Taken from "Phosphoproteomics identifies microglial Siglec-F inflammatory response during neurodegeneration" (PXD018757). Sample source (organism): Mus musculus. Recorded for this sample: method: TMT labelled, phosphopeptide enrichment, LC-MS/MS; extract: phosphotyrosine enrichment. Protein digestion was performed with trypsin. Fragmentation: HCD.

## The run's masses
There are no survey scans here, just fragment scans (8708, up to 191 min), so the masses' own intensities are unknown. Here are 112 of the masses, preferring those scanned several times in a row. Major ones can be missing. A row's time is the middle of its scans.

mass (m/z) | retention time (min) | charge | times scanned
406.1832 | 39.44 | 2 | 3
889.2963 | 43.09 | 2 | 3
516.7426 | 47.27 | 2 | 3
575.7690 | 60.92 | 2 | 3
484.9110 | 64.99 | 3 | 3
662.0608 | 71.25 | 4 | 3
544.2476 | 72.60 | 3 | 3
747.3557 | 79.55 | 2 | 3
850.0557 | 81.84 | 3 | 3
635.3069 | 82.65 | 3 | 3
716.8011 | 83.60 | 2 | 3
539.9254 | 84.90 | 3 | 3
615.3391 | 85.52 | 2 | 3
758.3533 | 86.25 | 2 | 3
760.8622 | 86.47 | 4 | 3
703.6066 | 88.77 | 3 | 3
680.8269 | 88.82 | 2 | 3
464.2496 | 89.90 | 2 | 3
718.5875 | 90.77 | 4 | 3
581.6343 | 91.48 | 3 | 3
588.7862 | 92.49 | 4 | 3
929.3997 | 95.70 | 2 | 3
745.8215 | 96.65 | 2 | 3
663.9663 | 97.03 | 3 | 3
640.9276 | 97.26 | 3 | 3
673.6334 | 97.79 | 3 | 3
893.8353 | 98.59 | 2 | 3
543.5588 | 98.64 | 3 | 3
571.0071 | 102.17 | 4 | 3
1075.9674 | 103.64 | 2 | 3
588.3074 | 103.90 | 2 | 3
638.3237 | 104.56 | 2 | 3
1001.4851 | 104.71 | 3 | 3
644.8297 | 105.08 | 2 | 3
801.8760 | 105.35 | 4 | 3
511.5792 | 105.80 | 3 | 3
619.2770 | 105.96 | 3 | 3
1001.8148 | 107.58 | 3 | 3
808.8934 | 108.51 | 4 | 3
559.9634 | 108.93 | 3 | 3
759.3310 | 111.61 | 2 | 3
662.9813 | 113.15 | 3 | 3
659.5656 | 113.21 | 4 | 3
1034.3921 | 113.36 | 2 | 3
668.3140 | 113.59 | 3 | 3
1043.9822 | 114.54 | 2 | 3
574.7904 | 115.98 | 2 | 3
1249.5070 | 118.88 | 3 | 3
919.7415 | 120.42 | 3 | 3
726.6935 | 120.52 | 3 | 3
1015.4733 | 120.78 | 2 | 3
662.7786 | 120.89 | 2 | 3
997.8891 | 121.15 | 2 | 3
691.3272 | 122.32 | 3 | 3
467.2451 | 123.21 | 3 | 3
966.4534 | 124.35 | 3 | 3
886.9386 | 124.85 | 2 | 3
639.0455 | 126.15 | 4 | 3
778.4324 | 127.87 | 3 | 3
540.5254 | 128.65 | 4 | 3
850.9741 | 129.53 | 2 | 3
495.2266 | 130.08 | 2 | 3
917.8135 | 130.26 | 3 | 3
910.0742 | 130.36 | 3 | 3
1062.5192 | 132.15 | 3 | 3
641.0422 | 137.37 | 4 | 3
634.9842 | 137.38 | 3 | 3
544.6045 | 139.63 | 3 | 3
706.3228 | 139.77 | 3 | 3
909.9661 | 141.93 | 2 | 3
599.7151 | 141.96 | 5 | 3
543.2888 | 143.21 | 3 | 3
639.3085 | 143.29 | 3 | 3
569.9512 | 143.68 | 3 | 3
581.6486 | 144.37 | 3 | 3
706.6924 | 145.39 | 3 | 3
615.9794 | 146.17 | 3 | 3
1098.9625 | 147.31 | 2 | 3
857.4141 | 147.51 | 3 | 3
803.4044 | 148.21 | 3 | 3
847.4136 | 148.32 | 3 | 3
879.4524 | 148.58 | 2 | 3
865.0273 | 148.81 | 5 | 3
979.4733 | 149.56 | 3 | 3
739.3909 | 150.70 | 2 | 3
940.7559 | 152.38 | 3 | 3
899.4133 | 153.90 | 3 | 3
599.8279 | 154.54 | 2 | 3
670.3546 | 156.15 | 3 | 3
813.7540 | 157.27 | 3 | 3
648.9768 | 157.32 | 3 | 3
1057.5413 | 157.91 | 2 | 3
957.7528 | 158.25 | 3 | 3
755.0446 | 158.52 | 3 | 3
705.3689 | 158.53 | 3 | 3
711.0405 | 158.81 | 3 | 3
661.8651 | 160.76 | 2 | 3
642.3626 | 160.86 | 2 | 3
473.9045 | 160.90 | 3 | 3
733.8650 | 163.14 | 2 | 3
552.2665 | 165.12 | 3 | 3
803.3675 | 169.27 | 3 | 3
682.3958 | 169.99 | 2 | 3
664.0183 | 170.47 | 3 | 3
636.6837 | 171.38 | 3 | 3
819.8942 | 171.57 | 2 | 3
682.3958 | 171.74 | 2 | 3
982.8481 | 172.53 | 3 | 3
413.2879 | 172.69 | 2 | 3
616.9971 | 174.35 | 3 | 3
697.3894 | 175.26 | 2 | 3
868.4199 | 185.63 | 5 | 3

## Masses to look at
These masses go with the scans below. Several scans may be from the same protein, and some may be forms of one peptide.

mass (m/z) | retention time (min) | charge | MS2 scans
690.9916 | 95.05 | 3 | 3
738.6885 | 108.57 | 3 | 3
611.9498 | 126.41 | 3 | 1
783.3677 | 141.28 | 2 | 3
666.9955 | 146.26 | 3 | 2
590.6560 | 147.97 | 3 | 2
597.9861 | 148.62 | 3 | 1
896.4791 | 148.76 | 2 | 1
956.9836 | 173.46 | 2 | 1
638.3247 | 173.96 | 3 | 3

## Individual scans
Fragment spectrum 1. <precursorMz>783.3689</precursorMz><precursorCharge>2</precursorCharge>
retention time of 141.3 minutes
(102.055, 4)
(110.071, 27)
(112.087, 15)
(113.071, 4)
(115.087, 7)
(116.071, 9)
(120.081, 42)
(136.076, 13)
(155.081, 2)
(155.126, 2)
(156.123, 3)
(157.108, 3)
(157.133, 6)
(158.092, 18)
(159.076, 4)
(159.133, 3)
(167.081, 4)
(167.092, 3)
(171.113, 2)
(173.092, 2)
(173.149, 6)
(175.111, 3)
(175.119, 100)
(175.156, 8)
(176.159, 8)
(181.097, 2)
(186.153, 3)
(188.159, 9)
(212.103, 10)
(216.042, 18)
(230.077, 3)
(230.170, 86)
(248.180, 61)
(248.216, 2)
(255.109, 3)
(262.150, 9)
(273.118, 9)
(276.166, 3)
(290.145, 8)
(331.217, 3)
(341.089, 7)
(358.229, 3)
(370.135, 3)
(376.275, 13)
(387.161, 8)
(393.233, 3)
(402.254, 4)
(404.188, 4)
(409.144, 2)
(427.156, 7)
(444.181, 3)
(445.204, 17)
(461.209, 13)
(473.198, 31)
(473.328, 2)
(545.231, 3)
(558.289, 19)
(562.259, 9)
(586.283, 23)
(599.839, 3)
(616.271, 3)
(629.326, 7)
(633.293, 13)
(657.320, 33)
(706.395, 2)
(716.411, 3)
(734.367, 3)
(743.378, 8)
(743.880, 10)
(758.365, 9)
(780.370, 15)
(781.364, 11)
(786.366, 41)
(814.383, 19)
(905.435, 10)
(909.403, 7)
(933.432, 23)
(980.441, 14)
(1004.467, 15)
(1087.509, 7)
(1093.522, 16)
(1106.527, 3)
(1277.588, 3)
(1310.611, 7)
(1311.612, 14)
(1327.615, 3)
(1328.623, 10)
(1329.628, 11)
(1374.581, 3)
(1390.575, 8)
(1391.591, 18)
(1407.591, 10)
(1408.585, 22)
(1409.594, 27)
ID: (tmt)-Y(ph)LAEFATGNDR (near certain, 99%)
Source protein: 14-3-3 protein epsilon (Ywhae, P62259)
Annotated peaks: 175.12: y1; 230.17: cleaved tag; 120.08: imm(F); 786.37: b4; 657.32: b3; 473.20: b1; 586.28: b2; 933.43: b5; 558.29: a2; 216.04: imm(Y(ph)); 158.09: y1-NH3; 445.20: a1; 1093.52: y10; 112.09: imm(R-NH3); 1004.47: b6; 980.44: y9; 633.29: y6; 136.08: imm(Y); 461.21: y4; 905.44: a5; 758.37: a4; 562.26: y5; 273.12: y2-NH3; 290.15: y2; 387.16: y3-NH3; 909.40: y8; 629.33: a3; 1087.51: b7-H2O; 404.19: y3; 159.08: int TG; 102.06: imm(E); 444.18: y4-NH3; 616.27: y6-NH3; 230.08: int ND; 157.11: y1-H2O; 545.23: y5-NH3; 734.37: precursor-H3PO4++; 1374.58: b10-NH3; 155.08: int AT-H2O; 173.09: int AT

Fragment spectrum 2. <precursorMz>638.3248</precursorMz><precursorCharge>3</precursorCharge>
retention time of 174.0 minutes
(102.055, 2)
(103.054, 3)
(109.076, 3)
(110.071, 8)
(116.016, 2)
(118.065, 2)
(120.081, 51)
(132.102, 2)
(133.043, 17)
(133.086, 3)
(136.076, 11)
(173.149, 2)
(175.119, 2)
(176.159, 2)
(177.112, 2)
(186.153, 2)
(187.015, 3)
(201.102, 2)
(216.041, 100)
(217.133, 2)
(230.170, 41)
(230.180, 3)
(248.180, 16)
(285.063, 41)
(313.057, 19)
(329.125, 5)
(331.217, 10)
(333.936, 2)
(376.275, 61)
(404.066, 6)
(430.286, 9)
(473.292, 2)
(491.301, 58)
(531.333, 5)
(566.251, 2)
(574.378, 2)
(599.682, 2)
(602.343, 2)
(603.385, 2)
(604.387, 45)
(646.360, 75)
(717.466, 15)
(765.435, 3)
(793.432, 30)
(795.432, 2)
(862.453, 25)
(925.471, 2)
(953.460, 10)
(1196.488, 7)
ID: (tmt)-TVTDFC(cam)Y(ph)LLDK(tmt) (near certain, 99%)
Source protein: Protein SCAI (Scai, Q8C8N2)
Annotated peaks: 216.04: imm(Y(ph)); 646.36: b4; 376.28: y1; 491.30: y2; 120.08: imm(F); 604.39: y3; 230.17: cleaved tag; 793.43: b5; 133.04: imm(C(cam)); 717.47: y4; 136.08: imm(Y); 331.22: b1; 953.46: b6; 430.29: b2; 1196.49: b7; 404.07: int C(cam)Y(ph); 531.33: b3; 765.44: a5; 473.29: y2-H2O

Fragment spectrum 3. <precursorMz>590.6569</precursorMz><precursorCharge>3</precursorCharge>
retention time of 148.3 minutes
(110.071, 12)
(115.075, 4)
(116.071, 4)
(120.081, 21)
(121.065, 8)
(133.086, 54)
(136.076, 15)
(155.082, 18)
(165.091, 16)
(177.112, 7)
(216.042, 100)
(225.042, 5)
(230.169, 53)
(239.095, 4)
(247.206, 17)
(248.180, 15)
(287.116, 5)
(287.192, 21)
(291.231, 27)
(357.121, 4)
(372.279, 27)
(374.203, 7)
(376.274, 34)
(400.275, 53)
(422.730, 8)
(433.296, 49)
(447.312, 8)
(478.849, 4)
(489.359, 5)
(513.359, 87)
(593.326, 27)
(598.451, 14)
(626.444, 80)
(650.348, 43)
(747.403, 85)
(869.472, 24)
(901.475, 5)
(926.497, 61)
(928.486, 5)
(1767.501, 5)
ID: (tmt)-GILLY(ph)GPPGC(cam)GK(tmt) (near certain, 99%)
Source protein: Vesicle-fusing ATPase (Nsf, P46460)
Annotated peaks: 216.04: imm(Y(ph)); 513.36: b3; 747.40: y5; 626.44: b4; 926.50: b6; 230.17: cleaved tag; 400.28: b2; 433.30: y2; 650.35: y4; 376.27: y1; 593.33: y3; 372.28: a2; 869.47: b5; 287.19: b1; 155.08: int GP; 136.08: imm(Y); 598.45: a4; 422.73: y6++; 374.20: y5++; 901.48: y7; 357.12: int LY(ph)

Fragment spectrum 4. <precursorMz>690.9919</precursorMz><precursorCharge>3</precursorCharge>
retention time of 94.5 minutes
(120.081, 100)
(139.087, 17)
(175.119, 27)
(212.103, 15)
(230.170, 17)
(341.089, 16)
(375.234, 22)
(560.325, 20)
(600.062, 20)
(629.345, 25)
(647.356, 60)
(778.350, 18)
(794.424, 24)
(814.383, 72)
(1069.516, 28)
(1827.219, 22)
ID: unknown

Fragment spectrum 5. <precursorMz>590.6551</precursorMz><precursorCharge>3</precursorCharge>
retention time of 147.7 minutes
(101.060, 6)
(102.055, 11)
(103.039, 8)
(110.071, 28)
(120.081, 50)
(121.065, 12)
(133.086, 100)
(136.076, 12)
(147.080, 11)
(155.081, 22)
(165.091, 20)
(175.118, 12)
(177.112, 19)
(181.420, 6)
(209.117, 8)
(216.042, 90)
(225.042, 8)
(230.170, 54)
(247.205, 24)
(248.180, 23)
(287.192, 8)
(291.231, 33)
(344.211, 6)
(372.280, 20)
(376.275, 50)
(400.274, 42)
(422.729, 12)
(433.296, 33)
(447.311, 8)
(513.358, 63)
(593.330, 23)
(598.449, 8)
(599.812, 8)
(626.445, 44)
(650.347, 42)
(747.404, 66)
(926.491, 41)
The same precursor as scan 3. Shared peaks include that scan's b4, b6, y1, y2, y3, y4, y5 and y6++.
ID: (tmt)-GILLY(ph)GPPGC(cam)GK(tmt) (near certain, 99%)
Source protein: Vesicle-fusing ATPase (Nsf, P46460)
Annotated peaks: 216.04: imm(Y(ph)); 747.40: y5; 513.36: b3; 230.17: cleaved tag; 376.28: y1; 626.45: b4; 400.27: b2; 650.35: y4; 926.49: b6; 433.30: y2; 593.33: y3; 155.08: int GP; 372.28: a2; 136.08: imm(Y); 422.73: y6++; 287.19: b1; 598.45: a4

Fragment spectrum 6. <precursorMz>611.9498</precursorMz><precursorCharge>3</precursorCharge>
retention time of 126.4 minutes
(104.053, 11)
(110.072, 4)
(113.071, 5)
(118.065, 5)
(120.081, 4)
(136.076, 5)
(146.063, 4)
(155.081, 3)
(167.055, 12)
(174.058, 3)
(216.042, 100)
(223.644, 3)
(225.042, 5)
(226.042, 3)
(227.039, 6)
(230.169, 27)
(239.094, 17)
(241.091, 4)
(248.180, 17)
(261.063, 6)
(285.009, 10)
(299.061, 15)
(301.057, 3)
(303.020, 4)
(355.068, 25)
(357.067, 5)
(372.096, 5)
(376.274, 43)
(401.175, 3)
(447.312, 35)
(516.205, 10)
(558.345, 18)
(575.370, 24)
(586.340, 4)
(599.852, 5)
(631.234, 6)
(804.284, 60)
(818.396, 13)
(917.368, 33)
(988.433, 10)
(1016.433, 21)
ID: (ac)-MDDREDLVY(ph)QAK(tmt) (near certain, 99%)
Source protein: 14-3-3 protein epsilon (Ywhae, P62259)
Annotated peaks: 216.04: imm(Y(ph)); 804.28: b6; 376.27: y1; 447.31: y2; 917.37: b7; 230.17: cleaved tag; 575.37: y3; 1016.43: b8; 558.35: y3-NH3; 818.40: y4; 104.05: imm(M); 988.43: a8; 516.21: int DDRE; 372.10: int Y(ph)Q; 136.08: imm(Y); 146.06: a1; 401.18: int DRE; 174.06: b1

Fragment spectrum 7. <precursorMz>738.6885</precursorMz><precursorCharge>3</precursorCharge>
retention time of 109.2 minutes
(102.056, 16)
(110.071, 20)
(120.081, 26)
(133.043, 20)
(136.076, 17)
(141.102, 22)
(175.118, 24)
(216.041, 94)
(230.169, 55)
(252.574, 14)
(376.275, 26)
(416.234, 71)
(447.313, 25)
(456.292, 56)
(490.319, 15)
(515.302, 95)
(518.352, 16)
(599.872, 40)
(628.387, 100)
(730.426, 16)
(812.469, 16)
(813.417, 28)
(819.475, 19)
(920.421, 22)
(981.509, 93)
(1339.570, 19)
ID: (tmt)-GEVITTY(ph)C(cam)PANNEPIAR (likely, 65%); else (tmt)-GEVITT(ph)YC(cam)PANNEPIAR (long shot, 10%); else (tmt)-GEVIT(ph)TYC(cam)PANNEPIAR (long shot, 10%)
The site of the modification is ambiguous.
Source protein: Alpha-aminoadipic semialdehyde dehydrogenase (Aldh7a1, Q9DBF1)
Annotated peaks for the leading candidate: 628.39: b4; 515.30: b3; 216.04: imm(Y(ph)); 981.51: y9; 416.23: b2; 456.29: y4; 230.17: cleaved tag; 813.42: y7; 175.12: y1; 133.04: imm(C(cam)); 136.08: imm(Y); 102.06: imm(E); 812.47: b6-H2O

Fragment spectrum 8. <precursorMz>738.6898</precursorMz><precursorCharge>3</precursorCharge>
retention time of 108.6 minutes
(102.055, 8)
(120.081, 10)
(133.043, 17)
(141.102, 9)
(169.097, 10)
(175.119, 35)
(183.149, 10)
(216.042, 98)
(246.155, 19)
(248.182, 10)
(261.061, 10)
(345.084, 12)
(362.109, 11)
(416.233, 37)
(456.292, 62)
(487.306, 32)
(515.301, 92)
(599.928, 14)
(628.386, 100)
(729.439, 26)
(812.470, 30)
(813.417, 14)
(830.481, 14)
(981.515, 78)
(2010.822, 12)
ID: (tmt)-GEVITTY(ph)C(cam)PANNEPIAR (near certain, 98%)
Source protein: Alpha-aminoadipic semialdehyde dehydrogenase (Aldh7a1, Q9DBF1)
Annotated peaks: 628.39: b4; 216.04: imm(Y(ph)); 515.30: b3; 981.52: y9; 456.29: y4; 416.23: b2; 175.12: y1; 487.31: a3; 812.47: b6-H2O; 729.44: b5; 246.16: y2; 133.04: imm(C(cam)); 830.48: b6; 813.42: y7; 345.08: int TY(ph); 169.10: int PA; 141.10: int PA-CO; 102.06: imm(E)

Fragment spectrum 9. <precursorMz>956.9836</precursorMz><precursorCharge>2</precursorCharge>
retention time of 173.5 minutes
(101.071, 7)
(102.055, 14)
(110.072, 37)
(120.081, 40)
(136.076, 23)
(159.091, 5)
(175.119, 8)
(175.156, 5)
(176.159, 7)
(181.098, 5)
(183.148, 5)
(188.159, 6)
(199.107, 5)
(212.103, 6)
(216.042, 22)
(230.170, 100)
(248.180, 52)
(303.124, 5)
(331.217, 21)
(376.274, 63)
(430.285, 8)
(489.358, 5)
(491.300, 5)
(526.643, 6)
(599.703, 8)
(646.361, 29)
The same neutral mass as scan 2, in a different charge state and at about the same time. Recurring here: scan 2's b1, b2, b4, y1 and y2.
ID: (tmt)-TVTDFC(cam)Y(ph)LLDK(tmt) (near certain, 98%)
Source protein: Protein SCAI (Scai, Q8C8N2)
Annotated peaks: 230.17: cleaved tag; 376.27: y1; 120.08: imm(F); 646.36: b4; 136.08: imm(Y); 216.04: imm(Y(ph)); 331.22: b1; 430.29: b2; 491.30: y2

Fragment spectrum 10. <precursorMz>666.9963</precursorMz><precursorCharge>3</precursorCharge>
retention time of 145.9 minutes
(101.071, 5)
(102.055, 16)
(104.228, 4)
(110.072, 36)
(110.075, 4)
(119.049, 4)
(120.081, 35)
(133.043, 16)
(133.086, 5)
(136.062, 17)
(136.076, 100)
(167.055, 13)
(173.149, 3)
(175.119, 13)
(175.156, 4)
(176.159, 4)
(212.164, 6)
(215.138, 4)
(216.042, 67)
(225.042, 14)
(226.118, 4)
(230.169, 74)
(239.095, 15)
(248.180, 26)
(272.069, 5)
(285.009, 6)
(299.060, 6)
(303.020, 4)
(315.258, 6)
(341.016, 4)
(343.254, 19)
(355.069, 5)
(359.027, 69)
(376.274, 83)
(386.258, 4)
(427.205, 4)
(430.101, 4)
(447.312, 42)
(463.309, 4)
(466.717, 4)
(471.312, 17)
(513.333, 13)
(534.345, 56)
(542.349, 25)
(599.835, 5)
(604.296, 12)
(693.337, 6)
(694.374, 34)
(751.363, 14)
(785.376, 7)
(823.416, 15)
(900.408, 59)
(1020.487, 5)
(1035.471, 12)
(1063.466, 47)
ID: (tmt)-IQAY(ph)DYLEC(cam)SAK(tmt) (near certain, 99%)
Source protein: Rho-related GTP-binding protein RhoB (Rhob, P62746)
Annotated peaks: 136.08: imm(Y); 376.27: y1; 230.17: cleaved tag; 216.04: imm(Y(ph)); 900.41: b5; 534.35: y3; 1063.47: b6; 447.31: y2; 694.37: y4; 542.35: b3; 343.25: b1; 471.31: b2; 102.06: imm(E); 133.04: imm(C(cam)); 823.42: y5; 1035.47: a6; 785.38: b4; 315.26: a1; 101.07: imm(Q); 430.10: int AY(ph)D

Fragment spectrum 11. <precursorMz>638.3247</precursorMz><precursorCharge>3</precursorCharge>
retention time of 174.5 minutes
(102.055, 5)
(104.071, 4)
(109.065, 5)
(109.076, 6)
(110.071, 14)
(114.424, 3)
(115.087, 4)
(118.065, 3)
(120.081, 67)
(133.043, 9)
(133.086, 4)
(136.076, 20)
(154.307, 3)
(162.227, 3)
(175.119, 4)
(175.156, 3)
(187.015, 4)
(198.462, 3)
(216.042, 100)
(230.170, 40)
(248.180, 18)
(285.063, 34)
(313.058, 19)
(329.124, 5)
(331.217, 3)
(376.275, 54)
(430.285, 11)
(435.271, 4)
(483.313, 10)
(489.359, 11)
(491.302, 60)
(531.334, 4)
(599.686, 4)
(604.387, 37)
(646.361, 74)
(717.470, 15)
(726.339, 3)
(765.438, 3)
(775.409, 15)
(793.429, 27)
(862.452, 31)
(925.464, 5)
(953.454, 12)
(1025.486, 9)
The same precursor as scan 2. Shared peaks include scan 2's b3, b4, b5, b6, y1, y2, y3 and y4.
ID: (tmt)-TVTDFC(cam)Y(ph)LLDK(tmt) (near certain, 99%)
Source protein: Protein SCAI (Scai, Q8C8N2)
Annotated peaks: 216.04: imm(Y(ph)); 646.36: b4; 120.08: imm(F); 491.30: y2; 376.28: y1; 230.17: cleaved tag; 604.39: y3; 793.43: b5; 136.08: imm(Y); 717.47: y4; 953.45: b6; 430.29: b2; 133.04: imm(C(cam)); 925.46: a6; 531.33: b3; 765.44: a5; 331.22: b1

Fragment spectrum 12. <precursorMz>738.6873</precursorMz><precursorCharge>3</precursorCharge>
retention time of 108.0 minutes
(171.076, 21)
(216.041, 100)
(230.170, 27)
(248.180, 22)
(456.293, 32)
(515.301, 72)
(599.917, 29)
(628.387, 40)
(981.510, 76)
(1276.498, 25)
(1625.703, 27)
The same precursor as scan 8. Recurring here: that scan's b3, b4, y4 and y9.
ID: (tmt)-GEVITTY(ph)C(cam)PANNEPIAR (likely, 80%); else (tmt)-GEVITT(ph)YC(cam)PANNEPIAR (long shot, 5%); else other (long shot, 15%)
The site of the modification is ambiguous.
Source protein: Alpha-aminoadipic semialdehyde dehydrogenase (Aldh7a1, Q9DBF1)
Annotated peaks for the leading candidate: 216.04: imm(Y(ph)); 981.51: y9; 515.30: b3; 628.39: b4; 456.29: y4; 230.17: cleaved tag

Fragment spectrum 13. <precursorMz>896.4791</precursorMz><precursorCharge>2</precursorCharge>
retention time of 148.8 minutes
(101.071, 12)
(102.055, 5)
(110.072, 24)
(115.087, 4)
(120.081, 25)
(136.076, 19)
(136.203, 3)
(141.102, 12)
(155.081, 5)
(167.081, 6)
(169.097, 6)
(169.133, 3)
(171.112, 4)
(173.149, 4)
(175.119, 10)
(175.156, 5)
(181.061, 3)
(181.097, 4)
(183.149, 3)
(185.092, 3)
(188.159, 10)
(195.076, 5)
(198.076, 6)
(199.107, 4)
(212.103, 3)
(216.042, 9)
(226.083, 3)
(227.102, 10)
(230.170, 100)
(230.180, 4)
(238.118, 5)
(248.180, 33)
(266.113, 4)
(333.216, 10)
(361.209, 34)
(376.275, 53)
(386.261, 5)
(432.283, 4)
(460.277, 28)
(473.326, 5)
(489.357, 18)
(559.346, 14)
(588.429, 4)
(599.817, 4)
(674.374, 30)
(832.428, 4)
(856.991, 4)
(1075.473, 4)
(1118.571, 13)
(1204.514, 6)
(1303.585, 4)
ID: (tmt)-MVVDSAY(ph)EVIK(tmt) (near certain, 99%)
Source protein: L-lactate dehydrogenase B chain (Ldhb, P16125)
Annotated peaks: 230.17: cleaved tag; 376.28: y1; 361.21: b1; 674.37: b4; 460.28: b2; 136.08: imm(Y); 489.36: y2; 559.35: b3; 1118.57: y7; 333.22: a1; 216.04: imm(Y(ph)); 1204.51: b8; 102.06: imm(E); 588.43: y3; 432.28: a2; 1075.47: b7; 1303.59: b9

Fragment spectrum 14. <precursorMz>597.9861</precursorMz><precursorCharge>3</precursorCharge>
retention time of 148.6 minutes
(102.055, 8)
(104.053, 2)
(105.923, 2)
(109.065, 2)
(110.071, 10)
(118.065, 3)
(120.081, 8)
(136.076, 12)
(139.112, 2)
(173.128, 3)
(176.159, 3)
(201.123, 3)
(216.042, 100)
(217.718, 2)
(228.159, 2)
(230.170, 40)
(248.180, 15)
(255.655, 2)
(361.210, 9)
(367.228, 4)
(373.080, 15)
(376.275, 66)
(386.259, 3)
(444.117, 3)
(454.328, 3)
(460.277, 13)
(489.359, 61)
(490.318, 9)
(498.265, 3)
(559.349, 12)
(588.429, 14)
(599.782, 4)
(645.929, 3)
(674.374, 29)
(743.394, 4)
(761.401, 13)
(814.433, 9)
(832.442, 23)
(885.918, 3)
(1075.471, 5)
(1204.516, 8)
The same neutral mass as scan 13, in a different charge state and at about the same time. The peaks in common include scan 13's b2, b3, b4, b7, b8, y1, y2 and y3.
ID: (tmt)-MVVDSAY(ph)EVIK(tmt) (near certain, 99%)
Source protein: L-lactate dehydrogenase B chain (Ldhb, P16125)
Annotated peaks: 216.04: imm(Y(ph)); 376.28: y1; 489.36: y2; 230.17: cleaved tag; 674.37: b4; 832.44: b6; 373.08: int Y(ph)E; 588.43: y3; 460.28: b2; 761.40: b5; 559.35: b3; 136.08: imm(Y); 814.43: b6-H2O; 361.21: b1; 102.06: imm(E); 1204.52: b8; 1075.47: b7; 743.39: b5-H2O; 444.12: int AY(ph)E; 104.05: imm(M)

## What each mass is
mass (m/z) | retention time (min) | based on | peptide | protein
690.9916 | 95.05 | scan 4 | not assigned | -
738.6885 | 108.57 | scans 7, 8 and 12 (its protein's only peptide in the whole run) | (tmt)-GEVITTY(ph)C(cam)PANNEPIAR | Aldh7a1 (rests on one peptide)
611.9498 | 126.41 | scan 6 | (ac)-MDDREDLVY(ph)QAK(tmt) | Ywhae
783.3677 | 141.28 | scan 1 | (tmt)-Y(ph)LAEFATGNDR | Ywhae
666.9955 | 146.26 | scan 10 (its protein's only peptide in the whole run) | (tmt)-IQAY(ph)DYLEC(cam)SAK(tmt) | Rhob (rests on one peptide)
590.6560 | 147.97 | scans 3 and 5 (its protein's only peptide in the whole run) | (tmt)-GILLY(ph)GPPGC(cam)GK(tmt) | Nsf (rests on one peptide)
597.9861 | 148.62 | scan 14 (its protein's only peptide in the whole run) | (tmt)-MVVDSAY(ph)EVIK(tmt) | Ldhb (rests on one peptide)
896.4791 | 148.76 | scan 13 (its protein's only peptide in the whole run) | (tmt)-MVVDSAY(ph)EVIK(tmt) | Ldhb (rests on one peptide)
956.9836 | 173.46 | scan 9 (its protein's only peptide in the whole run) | (tmt)-TVTDFC(cam)Y(ph)LLDK(tmt) | Scai (rests on one peptide)
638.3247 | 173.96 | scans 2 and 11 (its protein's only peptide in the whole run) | (tmt)-TVTDFC(cam)Y(ph)LLDK(tmt) | Scai (rests on one peptide)

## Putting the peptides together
- Scans 1 and 6: 2 peptides of 14-3-3 protein epsilon (Ywhae, P62259). These scans cover residues 1-12 and 131-141 of its 255 residues.